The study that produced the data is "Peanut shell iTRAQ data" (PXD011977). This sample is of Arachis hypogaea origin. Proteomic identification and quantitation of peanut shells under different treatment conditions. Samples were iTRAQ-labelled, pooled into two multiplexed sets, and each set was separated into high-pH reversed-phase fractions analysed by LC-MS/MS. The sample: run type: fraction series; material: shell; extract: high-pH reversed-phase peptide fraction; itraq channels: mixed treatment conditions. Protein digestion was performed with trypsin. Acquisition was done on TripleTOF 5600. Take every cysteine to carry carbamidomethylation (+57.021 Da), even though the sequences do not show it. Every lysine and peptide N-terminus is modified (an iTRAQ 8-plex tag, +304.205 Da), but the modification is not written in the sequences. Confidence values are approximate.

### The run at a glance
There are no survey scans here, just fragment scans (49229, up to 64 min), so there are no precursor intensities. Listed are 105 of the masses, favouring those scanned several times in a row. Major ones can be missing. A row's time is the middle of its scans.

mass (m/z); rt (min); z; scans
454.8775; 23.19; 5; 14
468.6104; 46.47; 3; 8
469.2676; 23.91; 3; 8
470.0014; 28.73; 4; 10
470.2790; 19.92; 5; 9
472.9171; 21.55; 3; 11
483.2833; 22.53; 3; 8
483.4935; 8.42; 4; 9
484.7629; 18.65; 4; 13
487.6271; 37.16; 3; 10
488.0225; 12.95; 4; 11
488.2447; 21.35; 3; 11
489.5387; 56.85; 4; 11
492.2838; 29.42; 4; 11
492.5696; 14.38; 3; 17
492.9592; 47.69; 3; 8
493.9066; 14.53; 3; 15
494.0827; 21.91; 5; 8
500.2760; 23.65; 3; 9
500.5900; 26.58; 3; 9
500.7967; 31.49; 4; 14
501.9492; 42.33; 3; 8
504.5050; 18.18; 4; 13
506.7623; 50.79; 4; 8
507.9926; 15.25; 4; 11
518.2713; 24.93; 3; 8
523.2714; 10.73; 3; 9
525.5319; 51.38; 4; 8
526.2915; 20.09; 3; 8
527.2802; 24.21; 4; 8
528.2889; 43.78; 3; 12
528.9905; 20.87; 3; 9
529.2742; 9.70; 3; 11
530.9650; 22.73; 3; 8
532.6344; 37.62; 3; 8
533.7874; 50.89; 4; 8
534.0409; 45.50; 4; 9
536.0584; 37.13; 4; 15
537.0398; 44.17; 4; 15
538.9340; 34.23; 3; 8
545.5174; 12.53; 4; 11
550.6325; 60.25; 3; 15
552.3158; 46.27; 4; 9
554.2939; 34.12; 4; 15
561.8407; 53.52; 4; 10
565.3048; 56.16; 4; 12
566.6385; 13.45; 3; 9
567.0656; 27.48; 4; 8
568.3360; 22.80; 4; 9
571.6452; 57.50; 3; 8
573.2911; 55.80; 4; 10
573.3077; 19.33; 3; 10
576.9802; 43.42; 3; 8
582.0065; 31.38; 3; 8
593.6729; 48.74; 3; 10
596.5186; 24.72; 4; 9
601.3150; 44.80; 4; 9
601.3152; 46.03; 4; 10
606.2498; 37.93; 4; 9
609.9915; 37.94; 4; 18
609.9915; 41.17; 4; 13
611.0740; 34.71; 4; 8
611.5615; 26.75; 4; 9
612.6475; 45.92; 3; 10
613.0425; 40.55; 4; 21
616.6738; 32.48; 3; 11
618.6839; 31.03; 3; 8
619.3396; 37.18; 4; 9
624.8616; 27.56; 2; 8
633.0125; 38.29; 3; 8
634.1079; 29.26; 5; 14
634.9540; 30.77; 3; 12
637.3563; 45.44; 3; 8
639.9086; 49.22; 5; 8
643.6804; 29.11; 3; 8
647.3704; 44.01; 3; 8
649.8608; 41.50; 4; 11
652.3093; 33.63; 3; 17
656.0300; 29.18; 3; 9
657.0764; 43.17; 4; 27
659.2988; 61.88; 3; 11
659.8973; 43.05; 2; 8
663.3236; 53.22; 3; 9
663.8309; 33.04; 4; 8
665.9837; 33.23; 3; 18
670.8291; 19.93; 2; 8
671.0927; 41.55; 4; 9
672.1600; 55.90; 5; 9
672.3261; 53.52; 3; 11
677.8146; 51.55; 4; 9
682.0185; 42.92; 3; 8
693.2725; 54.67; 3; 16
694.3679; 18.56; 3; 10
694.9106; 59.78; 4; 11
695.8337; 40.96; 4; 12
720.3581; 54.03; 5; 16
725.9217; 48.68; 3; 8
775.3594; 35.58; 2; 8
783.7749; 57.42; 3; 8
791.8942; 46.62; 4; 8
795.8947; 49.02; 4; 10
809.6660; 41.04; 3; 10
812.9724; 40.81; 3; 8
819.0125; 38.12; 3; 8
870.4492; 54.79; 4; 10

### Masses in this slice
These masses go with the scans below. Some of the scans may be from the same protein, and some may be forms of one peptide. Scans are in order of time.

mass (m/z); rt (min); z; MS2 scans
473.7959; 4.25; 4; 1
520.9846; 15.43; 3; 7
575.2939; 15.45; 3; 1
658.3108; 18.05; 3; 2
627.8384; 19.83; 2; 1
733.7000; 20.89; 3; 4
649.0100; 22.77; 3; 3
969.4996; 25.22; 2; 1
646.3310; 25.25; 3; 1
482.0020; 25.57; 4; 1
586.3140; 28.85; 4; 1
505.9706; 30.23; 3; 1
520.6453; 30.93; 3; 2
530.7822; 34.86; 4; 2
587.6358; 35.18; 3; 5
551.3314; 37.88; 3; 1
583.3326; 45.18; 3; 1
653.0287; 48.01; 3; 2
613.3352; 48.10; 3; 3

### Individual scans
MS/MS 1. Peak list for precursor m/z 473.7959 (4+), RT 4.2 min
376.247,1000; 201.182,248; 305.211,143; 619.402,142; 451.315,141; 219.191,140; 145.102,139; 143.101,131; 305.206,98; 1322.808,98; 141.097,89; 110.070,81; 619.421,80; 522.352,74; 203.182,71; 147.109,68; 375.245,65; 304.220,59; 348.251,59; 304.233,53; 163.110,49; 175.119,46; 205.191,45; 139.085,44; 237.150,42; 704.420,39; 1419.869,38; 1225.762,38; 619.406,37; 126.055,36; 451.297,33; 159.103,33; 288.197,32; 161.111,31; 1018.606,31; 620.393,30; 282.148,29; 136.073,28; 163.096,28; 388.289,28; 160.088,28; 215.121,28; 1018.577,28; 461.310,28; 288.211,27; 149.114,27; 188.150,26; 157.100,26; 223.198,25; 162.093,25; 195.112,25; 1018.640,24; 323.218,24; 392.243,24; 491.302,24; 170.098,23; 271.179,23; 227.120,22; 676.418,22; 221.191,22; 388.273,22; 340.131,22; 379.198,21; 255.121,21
Leading candidate: APPPSSKPAK
Estimated probability: 99%
From: 40S ribosomal protein S25 (Ahy_B03g068088, A0A445A8K0)
Fragment matches: 282.148 (internal-PPS), 305.211 (whole tag), 348.251 (a1), 376.247 (b1), 379.198 (internal-PPPS), 451.315 (y1), 522.352 (y2), 619.406 (y3), 704.420 (internal-PSSK), 1225.762 (y6), 1322.808 (y7), 1419.869 (y8)

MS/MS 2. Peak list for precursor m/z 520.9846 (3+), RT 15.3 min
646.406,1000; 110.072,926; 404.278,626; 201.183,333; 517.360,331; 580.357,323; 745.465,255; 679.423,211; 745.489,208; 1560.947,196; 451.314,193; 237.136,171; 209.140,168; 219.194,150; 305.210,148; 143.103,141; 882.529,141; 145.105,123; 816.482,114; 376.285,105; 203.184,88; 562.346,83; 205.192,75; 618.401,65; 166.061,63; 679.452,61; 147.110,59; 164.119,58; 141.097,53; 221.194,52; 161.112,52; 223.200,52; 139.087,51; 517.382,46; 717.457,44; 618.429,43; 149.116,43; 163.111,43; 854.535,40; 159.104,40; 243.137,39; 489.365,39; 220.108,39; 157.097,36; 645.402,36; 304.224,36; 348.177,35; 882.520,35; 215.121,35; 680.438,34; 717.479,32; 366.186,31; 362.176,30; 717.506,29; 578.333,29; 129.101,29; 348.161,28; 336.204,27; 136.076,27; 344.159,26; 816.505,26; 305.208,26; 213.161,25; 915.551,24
Leading candidate: VLEVHVEK
Estimated probability: 99%
From: Uncharacterized protein (Ahy_A02g009494, A0A445EH67)
Fragment matches: 110.072 (H immonium), 209.140 (internal-VH-CO), 237.136 (internal-VH), 243.137 (internal-LE), 305.210 (whole tag), 336.204 (internal-VHV), 376.285 (a1), 404.278 (b1), 451.314 (y1), 489.365 (a2), 517.360 (b2), 562.346 (y2-H2O), 580.357 (y2), 618.401 (a3), 646.406 (b3), 679.423 (y3), 717.479 (a4), 745.465 (b4), 816.482 (y4), 854.535 (a5), 882.529 (b5), 915.551 (y5), 1560.947 (precursor)

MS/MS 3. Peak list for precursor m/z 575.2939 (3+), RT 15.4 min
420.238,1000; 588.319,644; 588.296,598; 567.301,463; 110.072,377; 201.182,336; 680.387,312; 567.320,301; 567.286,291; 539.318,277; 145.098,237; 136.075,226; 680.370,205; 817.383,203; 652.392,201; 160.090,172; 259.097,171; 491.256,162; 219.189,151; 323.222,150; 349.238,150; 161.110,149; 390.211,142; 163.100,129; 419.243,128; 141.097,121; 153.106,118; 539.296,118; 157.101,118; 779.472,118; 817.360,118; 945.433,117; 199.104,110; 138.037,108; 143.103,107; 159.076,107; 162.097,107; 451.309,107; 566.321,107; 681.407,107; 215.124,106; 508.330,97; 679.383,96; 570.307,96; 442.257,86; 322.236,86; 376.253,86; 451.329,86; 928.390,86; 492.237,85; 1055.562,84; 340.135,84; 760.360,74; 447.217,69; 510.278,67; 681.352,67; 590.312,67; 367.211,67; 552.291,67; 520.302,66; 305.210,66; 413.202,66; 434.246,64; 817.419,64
Leading candidate: DFIVQGGDPTGTGR
Estimated probability: 99%
From: Peptidyl-prolyl cis-trans isomerase (Ahy_A06g028282, A0A444YPU8)
Fragment matches: 305.210 (whole tag), 390.211 (y4), 420.238 (b1), 491.256 (y5), 539.318 (a2), 567.301 (b2), 570.307 (y6-H2O), 588.319 (y6), 652.392 (a3), 680.387 (b3), 760.360 (y8), 779.472 (b4), 817.383 (y9), 928.390 (y10-NH3), 945.433 (y10)

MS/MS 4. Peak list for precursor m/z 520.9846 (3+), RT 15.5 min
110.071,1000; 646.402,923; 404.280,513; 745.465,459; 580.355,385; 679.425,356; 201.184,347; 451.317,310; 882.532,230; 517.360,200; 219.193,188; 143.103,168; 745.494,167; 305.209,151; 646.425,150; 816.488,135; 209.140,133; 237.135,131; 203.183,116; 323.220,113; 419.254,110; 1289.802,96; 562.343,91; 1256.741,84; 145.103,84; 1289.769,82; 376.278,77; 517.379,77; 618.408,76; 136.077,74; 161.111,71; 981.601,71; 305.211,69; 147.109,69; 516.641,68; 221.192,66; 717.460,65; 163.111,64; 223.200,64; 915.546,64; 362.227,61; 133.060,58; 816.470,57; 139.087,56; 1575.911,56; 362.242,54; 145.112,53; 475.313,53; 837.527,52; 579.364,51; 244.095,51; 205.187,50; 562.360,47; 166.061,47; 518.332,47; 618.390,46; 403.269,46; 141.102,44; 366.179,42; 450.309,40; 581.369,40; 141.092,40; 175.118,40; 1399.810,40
Same precursor as scan 2 and at about the same time. Shared peaks include scan 2's b3, b4, b5, y1, y2, y3, y4 and y5.
Leading candidate: VLEVHVEK
Estimated probability: 99%
From: Uncharacterized protein (Ahy_A02g009494, A0A445EH67)
Fragment matches: 110.071 (H immonium), 209.140 (internal-VH-CO), 237.135 (internal-VH), 305.211 (whole tag), 366.179 (internal-EVH), 376.278 (a1), 404.280 (b1), 451.317 (y1), 517.360 (b2), 562.343 (y2-H2O), 580.355 (y2), 618.408 (a3), 646.402 (b3), 679.425 (y3), 745.465 (b4), 816.488 (y4), 882.532 (b5), 915.546 (y5), 981.601 (b6)

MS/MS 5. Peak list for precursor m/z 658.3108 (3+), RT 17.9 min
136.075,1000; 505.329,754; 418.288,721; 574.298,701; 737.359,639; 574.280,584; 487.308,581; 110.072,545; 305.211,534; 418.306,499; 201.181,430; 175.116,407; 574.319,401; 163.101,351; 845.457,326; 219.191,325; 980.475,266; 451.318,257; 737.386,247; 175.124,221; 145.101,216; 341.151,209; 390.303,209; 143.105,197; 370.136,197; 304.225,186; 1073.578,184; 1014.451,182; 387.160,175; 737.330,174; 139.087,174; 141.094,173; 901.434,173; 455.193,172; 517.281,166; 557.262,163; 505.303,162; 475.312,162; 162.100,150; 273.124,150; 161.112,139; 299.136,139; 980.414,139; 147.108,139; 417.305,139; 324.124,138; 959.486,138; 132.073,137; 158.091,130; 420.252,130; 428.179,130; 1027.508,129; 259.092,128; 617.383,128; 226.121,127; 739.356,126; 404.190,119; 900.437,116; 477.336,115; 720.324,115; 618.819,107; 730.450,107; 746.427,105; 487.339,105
Leading candidate: ISPQDNNYYGLNDR
Estimated probability: 99%
From: K Homology domain-containing protein (Ahy_A09g042730, A0A444XRP0)
Fragment matches: 136.075 (Y immonium), 158.091 (y1-NH3), 175.116 (y1), 226.121 (internal-PQ), 273.124 (y2-NH3), 305.211 (whole tag), 341.151 (internal-PQD), 387.160 (y3-NH3), 390.303 (a1), 404.190 (y3), 418.288 (b1), 428.179 (internal-SPQD), 455.193 (internal-PQDN), 477.336 (a2), 487.308 (b2-H2O), 505.329 (b2), 517.281 (y4), 557.262 (y5-NH3), 574.298 (y5), 720.324 (y6-NH3), 730.450 (b4), 737.359 (y6), 845.457 (b5), 900.437 (y7), 959.486 (b6), 1014.451 (y8), 1073.578 (b7)

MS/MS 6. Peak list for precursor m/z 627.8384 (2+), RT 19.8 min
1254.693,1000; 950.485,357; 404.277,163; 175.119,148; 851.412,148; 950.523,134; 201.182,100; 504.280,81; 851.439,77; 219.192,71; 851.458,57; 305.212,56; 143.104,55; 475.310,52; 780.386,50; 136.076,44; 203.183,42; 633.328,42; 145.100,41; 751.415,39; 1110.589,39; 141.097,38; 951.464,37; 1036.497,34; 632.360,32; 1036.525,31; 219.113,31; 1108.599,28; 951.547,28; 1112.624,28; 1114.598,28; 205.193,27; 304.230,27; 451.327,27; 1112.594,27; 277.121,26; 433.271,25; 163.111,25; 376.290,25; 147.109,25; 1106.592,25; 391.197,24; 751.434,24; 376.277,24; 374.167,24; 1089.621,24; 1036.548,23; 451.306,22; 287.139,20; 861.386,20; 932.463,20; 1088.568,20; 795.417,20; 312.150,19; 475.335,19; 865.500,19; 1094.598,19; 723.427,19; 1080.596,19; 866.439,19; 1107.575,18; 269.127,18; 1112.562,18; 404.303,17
Leading candidate: VAFELSER
Estimated probability: 99%
From: Methionine gamma-lyase (Ahy_B09g097316, A0A444XPF7)
Fragment matches: 175.119 (y1), 287.139 (y2-NH3), 305.212 (whole tag), 374.167 (y3-NH3), 376.290 (a1), 391.197 (y3), 404.277 (b1), 475.310 (b2), 504.280 (y4), 633.328 (y5), 751.434 (b4), 780.386 (y6), 851.439 (y7), 951.547 (b6), 1080.596 (b7), 1254.693 (precursor)

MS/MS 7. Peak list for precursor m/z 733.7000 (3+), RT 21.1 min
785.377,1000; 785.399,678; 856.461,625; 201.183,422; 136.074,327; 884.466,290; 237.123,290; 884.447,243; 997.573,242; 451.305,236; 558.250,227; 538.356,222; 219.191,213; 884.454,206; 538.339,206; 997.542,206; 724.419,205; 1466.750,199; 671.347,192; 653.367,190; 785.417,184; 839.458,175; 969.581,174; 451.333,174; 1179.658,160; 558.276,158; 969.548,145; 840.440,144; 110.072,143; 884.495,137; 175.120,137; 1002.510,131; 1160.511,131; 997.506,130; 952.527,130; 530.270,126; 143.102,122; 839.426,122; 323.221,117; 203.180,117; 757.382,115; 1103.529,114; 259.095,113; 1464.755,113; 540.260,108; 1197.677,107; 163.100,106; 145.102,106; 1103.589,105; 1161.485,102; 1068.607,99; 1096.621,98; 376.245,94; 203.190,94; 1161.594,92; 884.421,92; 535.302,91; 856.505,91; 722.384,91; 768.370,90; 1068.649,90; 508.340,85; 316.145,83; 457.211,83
Leading candidate: GIM[Oxidation]YCALTLACSSK
Estimated probability: 85%
Other possibilities: something unlisted (prob. 15%)
From: CBS domain-containing protein (Ahy_A03g012241, A0A445DSU6)
Fragment matches: 136.074 (Y immonium), 451.333 (y1), 538.356 (y2), 785.417 (b4), 839.426 (y5-NH3), 856.461 (y5), 952.527 (y6-NH3), 969.548 (y6)

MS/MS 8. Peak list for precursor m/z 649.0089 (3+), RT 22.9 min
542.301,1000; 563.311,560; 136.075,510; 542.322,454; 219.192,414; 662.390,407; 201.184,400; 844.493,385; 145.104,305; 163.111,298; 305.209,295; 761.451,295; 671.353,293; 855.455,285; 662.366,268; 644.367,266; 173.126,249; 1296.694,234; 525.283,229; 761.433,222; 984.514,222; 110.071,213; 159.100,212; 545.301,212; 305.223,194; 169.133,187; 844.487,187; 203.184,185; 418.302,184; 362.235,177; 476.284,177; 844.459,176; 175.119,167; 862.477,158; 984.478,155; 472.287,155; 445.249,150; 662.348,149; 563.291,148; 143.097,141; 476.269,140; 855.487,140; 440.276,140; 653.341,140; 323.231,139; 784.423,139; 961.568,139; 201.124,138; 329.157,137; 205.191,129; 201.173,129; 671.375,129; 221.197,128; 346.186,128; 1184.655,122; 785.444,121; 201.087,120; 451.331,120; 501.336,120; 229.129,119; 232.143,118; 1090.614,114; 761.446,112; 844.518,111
Leading candidate: GNSVVTVEALEPVNRG
Estimated probability: 99%
From: Small nuclear ribonucleoprotein G (Ahy_A06g030616, A0A445CWU1)
Fragment matches: 232.143 (y2), 305.209 (whole tag), 329.157 (y3-NH3), 346.186 (y3), 362.235 (b1), 445.249 (y4), 476.284 (b2), 525.283 (y5-NH3), 542.301 (y5), 545.301 (b3-H2O), 563.311 (b3), 644.367 (b4-H2O), 653.341 (y6-H2O), 662.366 (b4), 671.353 (y6), 761.446 (b5), 784.423 (y7), 844.487 (b6-H2O), 855.455 (y8), 862.477 (b6), 961.568 (b7), 984.514 (y9), 1090.614 (b8), 1184.655 (y11)

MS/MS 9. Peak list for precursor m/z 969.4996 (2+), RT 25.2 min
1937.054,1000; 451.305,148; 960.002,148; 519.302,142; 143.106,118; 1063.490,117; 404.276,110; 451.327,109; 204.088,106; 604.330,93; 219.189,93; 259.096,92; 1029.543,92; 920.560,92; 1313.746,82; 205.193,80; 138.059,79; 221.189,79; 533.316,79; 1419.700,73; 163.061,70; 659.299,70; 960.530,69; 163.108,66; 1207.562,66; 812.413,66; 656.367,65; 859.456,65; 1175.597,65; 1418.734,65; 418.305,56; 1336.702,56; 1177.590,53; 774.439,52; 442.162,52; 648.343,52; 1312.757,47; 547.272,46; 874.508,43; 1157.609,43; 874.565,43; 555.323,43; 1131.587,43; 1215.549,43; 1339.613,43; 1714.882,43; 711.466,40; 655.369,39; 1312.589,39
Leading candidate: VDHEYDYLFK isolated at M+1
Estimated probability: 99%
From: Ras-related protein (Ahy_A03g011412, A0A445DQN4)
Fragment matches: 404.276 (b1), 442.162 (internal-YDY), 451.327 (y1), 519.302 (b2), 656.367 (b3), 711.466 (y3), 874.508 (y4), 960.002 (precursor-H2O++), 960.530 (precursor-NH3++), 1063.490 (b6), 1339.613 (b8), 1418.734 (y8)

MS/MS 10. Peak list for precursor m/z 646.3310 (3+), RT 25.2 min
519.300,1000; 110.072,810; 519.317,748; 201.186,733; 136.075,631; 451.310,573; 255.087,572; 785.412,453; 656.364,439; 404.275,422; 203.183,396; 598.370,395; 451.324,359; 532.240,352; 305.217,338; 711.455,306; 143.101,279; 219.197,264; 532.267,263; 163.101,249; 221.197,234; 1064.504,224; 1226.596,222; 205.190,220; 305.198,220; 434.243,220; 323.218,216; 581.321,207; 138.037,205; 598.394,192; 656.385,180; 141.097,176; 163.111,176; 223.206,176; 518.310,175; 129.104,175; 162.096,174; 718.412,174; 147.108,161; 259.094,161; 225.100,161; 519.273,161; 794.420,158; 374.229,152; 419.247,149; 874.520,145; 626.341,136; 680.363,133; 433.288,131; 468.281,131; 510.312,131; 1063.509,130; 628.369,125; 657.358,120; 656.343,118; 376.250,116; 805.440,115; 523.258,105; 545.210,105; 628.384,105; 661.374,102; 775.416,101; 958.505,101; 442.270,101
Leading candidate: VDHEYDYLFK
Estimated probability: 99%
From: Ras-related protein (Ahy_A03g011412, A0A445DQN4)
Fragment matches: 110.072 (H immonium), 136.075 (Y immonium), 305.217 (whole tag), 404.275 (b1), 451.324 (y1), 519.300 (b2), 523.258 (b6-H2O++), 532.240 (b6++), 598.394 (y2), 628.369 (a3), 656.364 (b3), 657.358 (b3 13C), 711.455 (y3), 785.412 (b4), 874.520 (y4), 1063.509 (b6), 1226.596 (b7)

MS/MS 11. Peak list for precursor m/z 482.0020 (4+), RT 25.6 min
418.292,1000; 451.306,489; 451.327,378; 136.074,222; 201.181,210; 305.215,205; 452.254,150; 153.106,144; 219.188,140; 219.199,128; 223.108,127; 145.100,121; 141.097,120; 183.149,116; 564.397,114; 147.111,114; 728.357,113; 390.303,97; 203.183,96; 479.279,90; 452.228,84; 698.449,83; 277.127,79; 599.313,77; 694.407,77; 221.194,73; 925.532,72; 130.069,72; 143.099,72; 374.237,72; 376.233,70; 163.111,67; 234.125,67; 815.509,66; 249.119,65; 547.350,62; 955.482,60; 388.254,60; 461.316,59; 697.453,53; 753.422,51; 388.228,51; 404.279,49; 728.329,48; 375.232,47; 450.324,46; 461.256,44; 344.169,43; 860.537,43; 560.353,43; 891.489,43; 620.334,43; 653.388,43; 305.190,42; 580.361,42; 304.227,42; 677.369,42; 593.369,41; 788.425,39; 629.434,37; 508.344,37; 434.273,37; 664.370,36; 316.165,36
Leading candidate: M[Oxidation]FEINFENEK
Estimated probability: 90%
From: proline--tRNA ligase (Ahy_A06g027203, A0A445CMW9)
Fragment matches: 305.215 (whole tag), 451.327 (y1), 452.254 (b1), 580.361 (y2), 599.313 (b2), 664.370 (b3-CH4SO), 677.369 (y3-NH3), 694.407 (y3), 728.357 (b3), 891.489 (b5-CH4SO), 955.482 (b5)

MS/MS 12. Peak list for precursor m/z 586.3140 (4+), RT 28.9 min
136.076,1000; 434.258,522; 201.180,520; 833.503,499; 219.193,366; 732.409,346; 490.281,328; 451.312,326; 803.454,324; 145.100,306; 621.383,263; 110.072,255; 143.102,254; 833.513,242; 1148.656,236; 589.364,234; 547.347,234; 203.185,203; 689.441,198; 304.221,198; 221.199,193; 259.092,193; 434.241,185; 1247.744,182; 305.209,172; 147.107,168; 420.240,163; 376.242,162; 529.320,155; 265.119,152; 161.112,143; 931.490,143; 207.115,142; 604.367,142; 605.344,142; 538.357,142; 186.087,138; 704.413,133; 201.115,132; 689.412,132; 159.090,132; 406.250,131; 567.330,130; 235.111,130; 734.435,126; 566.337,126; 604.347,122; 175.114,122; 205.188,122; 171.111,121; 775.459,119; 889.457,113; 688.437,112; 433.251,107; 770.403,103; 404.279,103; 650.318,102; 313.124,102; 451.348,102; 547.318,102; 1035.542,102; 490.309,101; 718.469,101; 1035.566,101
Leading candidate: ELGQAYEVLSDPEKR
Estimated probability: 99%
From: Uncharacterized protein (Ahy_A02g009494, A0A445EH67)
Fragment matches: 136.076 (Y immonium), 175.114 (y1), 304.221 (y2++), 305.209 (whole tag), 406.250 (a1), 434.258 (b1), 529.320 (b2-H2O), 547.347 (b2), 566.337 (y7-NH3++), 604.367 (b3), 704.413 (a4), 718.469 (y3-H2O), 732.409 (b4), 770.403 (y10++), 775.459 (a5), 803.454 (b5), 833.513 (y4), 889.457 (y13-H2O++), 931.490 (y5-NH3), 1035.566 (y6), 1148.656 (y7), 1247.744 (y8)

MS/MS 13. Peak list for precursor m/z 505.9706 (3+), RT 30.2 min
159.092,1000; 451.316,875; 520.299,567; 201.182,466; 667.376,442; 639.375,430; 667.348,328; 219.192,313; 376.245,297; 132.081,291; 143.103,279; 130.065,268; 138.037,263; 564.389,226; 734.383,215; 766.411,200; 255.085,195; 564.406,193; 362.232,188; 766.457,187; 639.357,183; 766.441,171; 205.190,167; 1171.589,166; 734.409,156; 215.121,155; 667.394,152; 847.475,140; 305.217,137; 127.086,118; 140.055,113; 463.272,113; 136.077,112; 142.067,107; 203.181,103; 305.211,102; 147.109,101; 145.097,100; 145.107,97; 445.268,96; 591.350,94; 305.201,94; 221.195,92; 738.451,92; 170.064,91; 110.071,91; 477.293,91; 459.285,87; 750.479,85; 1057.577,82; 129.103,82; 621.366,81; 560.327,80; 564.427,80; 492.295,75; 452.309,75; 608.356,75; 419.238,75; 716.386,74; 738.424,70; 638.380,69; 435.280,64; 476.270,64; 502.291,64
Leading candidate: GTGFVWLK
Estimated probability: 99%
From: DUF538 family protein (Ahy_A06g027303, A0A445CN73)
Fragment matches: 159.092 (W immonium), 305.211 (whole tag), 362.232 (b1), 435.280 (a2), 445.268 (b2-H2O), 451.316 (y1), 463.272 (b2), 492.295 (a3), 502.291 (b3-H2O), 520.299 (b3), 564.406 (y2), 639.375 (a4), 667.376 (b4), 738.451 (a5), 750.479 (y3), 766.441 (b5)

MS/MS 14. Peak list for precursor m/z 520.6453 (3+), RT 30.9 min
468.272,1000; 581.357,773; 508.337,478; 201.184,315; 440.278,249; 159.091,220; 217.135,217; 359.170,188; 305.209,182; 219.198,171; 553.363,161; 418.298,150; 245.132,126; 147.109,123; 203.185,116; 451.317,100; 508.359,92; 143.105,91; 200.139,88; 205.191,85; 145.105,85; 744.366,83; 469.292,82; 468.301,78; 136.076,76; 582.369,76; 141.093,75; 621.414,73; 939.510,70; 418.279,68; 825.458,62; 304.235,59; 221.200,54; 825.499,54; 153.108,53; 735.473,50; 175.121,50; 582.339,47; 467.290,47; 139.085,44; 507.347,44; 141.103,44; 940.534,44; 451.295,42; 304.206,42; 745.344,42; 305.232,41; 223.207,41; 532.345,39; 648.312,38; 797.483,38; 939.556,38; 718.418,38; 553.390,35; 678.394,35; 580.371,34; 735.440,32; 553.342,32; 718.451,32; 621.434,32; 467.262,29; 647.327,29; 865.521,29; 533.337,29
Leading candidate: YIPFNIGK
Estimated probability: 99%
From: Transposase MuDR plant domain-containing protein (Ahy_A03g016518, A0A445E3I9)
Fragment matches: 136.076 (Y immonium), 217.135 (internal-PF-CO), 245.132 (internal-PF), 305.209 (whole tag), 359.170 (internal-PFN), 440.278 (a1), 451.317 (y1), 468.272 (b1), 508.337 (y2), 553.363 (a2), 581.357 (b2), 582.369 (b2 13C), 621.414 (y3), 678.394 (b3), 718.451 (y4-NH3), 735.473 (y4), 797.483 (a4), 825.499 (b4), 865.521 (y5-NH3), 939.510 (b5)

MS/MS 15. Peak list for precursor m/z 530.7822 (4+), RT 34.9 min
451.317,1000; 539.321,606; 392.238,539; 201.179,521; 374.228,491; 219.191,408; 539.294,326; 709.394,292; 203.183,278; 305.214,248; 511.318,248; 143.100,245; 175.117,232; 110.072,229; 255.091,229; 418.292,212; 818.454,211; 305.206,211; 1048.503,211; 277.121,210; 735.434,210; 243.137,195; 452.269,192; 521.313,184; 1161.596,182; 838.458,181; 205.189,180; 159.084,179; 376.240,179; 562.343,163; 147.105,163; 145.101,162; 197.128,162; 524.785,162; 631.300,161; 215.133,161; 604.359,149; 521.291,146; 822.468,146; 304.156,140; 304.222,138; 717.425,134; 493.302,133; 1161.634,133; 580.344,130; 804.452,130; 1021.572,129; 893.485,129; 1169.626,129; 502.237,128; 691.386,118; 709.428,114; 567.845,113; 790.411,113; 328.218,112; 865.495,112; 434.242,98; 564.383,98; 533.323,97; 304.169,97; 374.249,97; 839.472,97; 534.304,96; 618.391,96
Leading candidate: SFPVSAFEIEEEK
Estimated probability: 50%
Other possibilities: SFPVSAFELEEEK (prob. 50%)
The I/L forms fit the peaks equally well.
From: DUF538 family protein (Ahy_A06g027303, A0A445CN73)
Fragment matches, taking the likeliest candidate: 305.214 (whole tag), 392.238 (b1), 451.317 (y1), 511.318 (a2), 521.313 (b2-H2O), 539.321 (b2), 562.343 (y2-H2O), 580.344 (y2), 631.300 (internal-PVSAFE), 691.386 (y3-H2O), 709.394 (y3), 717.425 (b4-H2O), 735.434 (b4), 804.452 (b5-H2O), 822.468 (b5), 838.458 (y4), 839.472 (y4 13C), 865.495 (a6), 893.485 (b6), 1169.626 (b8)

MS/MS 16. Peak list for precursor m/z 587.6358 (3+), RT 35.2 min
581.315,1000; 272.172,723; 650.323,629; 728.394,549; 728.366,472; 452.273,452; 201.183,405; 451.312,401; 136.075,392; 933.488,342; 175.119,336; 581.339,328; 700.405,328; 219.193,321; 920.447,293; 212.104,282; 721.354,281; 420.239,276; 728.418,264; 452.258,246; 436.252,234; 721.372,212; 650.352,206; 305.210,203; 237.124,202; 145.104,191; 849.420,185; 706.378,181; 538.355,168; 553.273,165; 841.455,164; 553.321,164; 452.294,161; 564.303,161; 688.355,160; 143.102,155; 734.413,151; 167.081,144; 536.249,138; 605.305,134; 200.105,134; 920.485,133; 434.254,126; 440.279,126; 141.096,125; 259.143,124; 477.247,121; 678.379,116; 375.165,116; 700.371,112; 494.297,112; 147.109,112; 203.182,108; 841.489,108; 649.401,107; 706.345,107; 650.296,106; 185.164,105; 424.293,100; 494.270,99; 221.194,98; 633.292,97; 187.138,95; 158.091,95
Leading candidate: FEFIAQAPNYTR
Estimated probability: 99%
From: PsbP C-terminal domain-containing protein (Ahy_A04g017221, A0A445DAB3)
Fragment matches: 136.075 (Y immonium), 158.091 (y1-NH3), 175.119 (y1), 259.143 (y2-NH3), 305.210 (whole tag), 375.165 (internal-PNY), 424.293 (a1), 452.273 (b1), 536.249 (y4-NH3), 553.273 (y4), 553.321 (a2), 581.315 (b2), 633.292 (y5-NH3), 650.323 (y5), 700.405 (a3), 721.354 (y6), 728.394 (b3), 841.489 (b4), 849.420 (y7), 920.447 (y8)

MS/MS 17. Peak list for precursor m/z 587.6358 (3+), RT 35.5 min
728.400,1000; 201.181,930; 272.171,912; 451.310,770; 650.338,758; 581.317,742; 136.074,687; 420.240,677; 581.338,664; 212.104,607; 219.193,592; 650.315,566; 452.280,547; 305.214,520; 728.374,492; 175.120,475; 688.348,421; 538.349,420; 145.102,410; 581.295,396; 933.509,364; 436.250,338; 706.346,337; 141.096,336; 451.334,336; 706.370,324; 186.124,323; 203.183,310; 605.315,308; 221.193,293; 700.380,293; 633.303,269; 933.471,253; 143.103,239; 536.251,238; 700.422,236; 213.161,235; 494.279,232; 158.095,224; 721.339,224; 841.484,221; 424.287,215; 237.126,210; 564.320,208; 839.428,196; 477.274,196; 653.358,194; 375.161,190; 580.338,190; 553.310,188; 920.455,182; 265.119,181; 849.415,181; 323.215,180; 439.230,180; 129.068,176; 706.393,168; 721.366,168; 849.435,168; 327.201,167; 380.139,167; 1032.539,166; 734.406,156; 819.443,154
Same precursor as scan 16 and at about the same time. Shared peaks include that scan's b2, b3, b4, y1, y5, y6, y7 and y8.
Leading candidate: FEFIAQAPNYTR
Estimated probability: 99%
From: PsbP C-terminal domain-containing protein (Ahy_A04g017221, A0A445DAB3)
Fragment matches: 136.074 (Y immonium), 158.095 (y1-NH3), 175.120 (y1), 305.214 (whole tag), 375.161 (internal-PNY), 424.287 (a1), 439.230 (y3), 452.280 (b1), 536.251 (y4-NH3), 553.310 (a2), 581.317 (b2), 633.303 (y5-NH3), 650.315 (y5), 700.380 (a3), 721.366 (y6), 728.400 (b3), 841.484 (b4), 849.415 (y7), 920.455 (y8)

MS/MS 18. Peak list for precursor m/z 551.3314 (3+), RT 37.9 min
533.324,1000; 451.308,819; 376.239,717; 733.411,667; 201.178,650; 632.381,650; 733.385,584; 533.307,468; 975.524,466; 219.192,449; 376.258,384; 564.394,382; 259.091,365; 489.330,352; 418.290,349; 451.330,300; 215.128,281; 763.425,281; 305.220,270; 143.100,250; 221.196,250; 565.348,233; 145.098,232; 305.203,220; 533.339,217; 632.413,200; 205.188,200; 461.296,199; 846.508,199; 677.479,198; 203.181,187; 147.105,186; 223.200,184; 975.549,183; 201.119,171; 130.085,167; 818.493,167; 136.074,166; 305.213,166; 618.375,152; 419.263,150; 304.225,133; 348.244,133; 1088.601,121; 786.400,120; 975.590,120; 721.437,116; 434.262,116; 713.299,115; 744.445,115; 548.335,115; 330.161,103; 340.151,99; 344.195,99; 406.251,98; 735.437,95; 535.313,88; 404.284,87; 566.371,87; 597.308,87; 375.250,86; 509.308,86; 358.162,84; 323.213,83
Leading candidate: AIEDLELLK
Estimated probability: 99%
From: Calcium-transporting ATPase (Ahy_B06g080286, A0A444YHK9)
Fragment matches: 305.213 (whole tag), 340.151 (internal-IED-H2O), 348.244 (a1), 358.162 (internal-IED), 376.258 (b1), 451.308 (y1), 489.330 (b2), 509.308 (y6-NH3++), 564.394 (y2), 618.375 (b3), 677.479 (y3), 733.411 (b4), 818.493 (a5), 846.508 (b5), 975.524 (b6), 1088.601 (b7)

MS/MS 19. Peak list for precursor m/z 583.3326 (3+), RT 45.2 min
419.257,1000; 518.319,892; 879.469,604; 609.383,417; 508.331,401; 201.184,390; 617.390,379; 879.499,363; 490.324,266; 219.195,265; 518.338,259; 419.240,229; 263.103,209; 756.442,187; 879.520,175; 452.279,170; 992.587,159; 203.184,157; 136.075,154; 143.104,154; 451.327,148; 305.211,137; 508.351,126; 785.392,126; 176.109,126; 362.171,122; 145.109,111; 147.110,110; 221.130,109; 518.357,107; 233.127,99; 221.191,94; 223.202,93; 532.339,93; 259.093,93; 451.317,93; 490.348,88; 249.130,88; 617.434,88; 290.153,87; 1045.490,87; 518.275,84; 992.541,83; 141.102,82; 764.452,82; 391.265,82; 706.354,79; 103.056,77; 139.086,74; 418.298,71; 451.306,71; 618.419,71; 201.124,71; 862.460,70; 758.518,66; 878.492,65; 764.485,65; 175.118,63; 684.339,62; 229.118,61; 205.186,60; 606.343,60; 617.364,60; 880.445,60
Leading candidate: NVVFDIFTGK
Estimated probability: 99%
From: Trans-cinnamate 4-monooxygenase (Ahy_B07g087320, A0A444YBS5)
Fragment matches: 201.124 (internal-DI-CO), 229.118 (internal-DI), 263.103 (internal-FD), 305.211 (whole tag), 362.171 (internal-VFD), 391.265 (a1), 419.257 (b1), 451.317 (y1), 490.324 (a2), 508.331 (y2), 518.319 (b2), 609.383 (y3), 617.390 (b3), 756.442 (y4), 764.452 (b4), 862.460 (b5-NH3), 879.499 (b5), 992.587 (b6)

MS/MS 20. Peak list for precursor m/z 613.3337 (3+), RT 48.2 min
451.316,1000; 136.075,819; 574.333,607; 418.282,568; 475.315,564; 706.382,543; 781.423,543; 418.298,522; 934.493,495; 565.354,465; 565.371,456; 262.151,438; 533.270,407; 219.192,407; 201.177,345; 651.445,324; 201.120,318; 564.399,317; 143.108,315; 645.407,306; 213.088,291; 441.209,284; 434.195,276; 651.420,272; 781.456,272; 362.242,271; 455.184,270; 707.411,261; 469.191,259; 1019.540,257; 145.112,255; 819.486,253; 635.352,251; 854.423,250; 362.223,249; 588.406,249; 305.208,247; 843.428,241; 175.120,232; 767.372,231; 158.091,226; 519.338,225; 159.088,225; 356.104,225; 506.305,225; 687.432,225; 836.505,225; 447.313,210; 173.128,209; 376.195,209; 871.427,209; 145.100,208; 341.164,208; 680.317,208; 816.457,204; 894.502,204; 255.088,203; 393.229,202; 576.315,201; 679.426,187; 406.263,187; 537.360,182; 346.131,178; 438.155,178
Leading candidate: LFPNQDLAELAFR
Estimated probability: 99%
From: Serine aminopeptidase S33 domain-containing protein (Ahy_A05g022244, A0A445D078)
Fragment matches: 158.091 (y1-NH3), 175.120 (y1), 305.208 (whole tag), 376.195 (y3-NH3), 393.229 (y3), 418.298 (b1), 455.184 (internal-PNQD), 506.305 (y4), 537.360 (a2), 565.371 (b2), 635.352 (y5), 706.382 (y6), 819.486 (y7), 934.493 (y8), 1019.540 (b6)

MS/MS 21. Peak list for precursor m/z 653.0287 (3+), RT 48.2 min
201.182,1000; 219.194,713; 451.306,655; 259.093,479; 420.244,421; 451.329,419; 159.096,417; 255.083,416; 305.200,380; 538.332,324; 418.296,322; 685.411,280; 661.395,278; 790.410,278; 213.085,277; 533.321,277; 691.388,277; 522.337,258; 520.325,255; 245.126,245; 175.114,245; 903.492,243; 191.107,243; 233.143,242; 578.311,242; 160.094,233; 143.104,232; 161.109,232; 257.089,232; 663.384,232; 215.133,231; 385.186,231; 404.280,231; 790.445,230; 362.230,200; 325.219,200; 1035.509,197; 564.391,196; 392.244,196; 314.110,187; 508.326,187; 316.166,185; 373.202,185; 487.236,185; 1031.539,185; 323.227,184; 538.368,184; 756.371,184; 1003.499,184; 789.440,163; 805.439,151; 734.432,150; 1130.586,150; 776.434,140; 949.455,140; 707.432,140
Leading candidate: DLQELAGQLFSK
Estimated probability: 95%
From: non-specific serine/threonine protein kinase (Ahy_A08g040292, A0A445BYT9)
Fragment matches: 392.244 (a1), 420.244 (b1), 451.329 (y1), 520.325 (y2-H2O), 533.321 (b2), 538.368 (y2), 661.395 (b3), 685.411 (y3), 790.410 (b4), 903.492 (b5), 1031.539 (b7)

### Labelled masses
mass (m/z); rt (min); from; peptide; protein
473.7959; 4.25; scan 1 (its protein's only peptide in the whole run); APPPSSKPAK; 40S ribosomal protein S25 (A0A445A8K0) (rests on one peptide)
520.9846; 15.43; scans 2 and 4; VLEVHVEK; Uncharacterized protein (A0A445EH67)
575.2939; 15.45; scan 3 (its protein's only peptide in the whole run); DFIVQGGDPTGTGR; Peptidyl-prolyl cis-trans isomerase (A0A444YPU8) (rests on one peptide)
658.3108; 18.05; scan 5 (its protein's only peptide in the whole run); ISPQDNNYYGLNDR; K Homology domain-containing protein (A0A444XRP0) (rests on one peptide)
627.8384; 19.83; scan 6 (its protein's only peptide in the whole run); VAFELSER; Methionine gamma-lyase (A0A444XPF7) (rests on one peptide)
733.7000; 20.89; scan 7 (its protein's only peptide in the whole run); GIM[Oxidation]YCALTLACSSK; CBS domain-containing protein (A0A445DSU6) (rests on one peptide)
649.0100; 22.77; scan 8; GNSVVTVEALEPVNRG; Small nuclear ribonucleoprotein G (A0A445CWU1)
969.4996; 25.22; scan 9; VDHEYDYLFK isolated at M+1; Ras-related protein (A0A445DQN4)
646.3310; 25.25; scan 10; VDHEYDYLFK; Ras-related protein (A0A445DQN4)
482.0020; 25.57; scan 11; M[Oxidation]FEINFENEK; proline--tRNA ligase (A0A445CMW9)
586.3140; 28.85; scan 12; ELGQAYEVLSDPEKR; Uncharacterized protein (A0A445EH67)
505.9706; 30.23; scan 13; GTGFVWLK; DUF538 family protein (A0A445CN73)
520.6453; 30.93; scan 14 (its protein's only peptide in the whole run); YIPFNIGK; Transposase MuDR plant domain-containing protein (A0A445E3I9) (rests on one peptide)
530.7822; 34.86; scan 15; SFPVSAFEIEEEK (I or L uncertain); DUF538 family protein (A0A445CN73)
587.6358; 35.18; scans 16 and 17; FEFIAQAPNYTR; PsbP C-terminal domain-containing protein (A0A445DAB3)
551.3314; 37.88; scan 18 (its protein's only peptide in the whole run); AIEDLELLK; Calcium-transporting ATPase (A0A444YHK9) (rests on one peptide)
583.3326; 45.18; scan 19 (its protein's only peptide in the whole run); NVVFDIFTGK; Trans-cinnamate 4-monooxygenase (A0A444YBS5) (rests on one peptide)
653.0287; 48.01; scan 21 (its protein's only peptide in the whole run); DLQELAGQLFSK; non-specific serine/threonine protein kinase (A0A445BYT9) (rests on one peptide)
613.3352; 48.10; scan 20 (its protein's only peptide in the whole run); LFPNQDLAELAFR; Serine aminopeptidase S33 domain-containing protein (A0A445D078) (rests on one peptide)

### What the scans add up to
- Scans 2, 4 and 12: 2 peptides of Uncharacterized protein (Ahy_A02g009494, A0A445EH67). These scans cover residues 74-88 and 242-249 of its 440 residues.
- Scans 13 and 15: 2 peptides of DUF538 family protein (Ahy_A06g027303, A0A445CN73). These scans cover residues 52-59 and 131-143 of its 170 residues.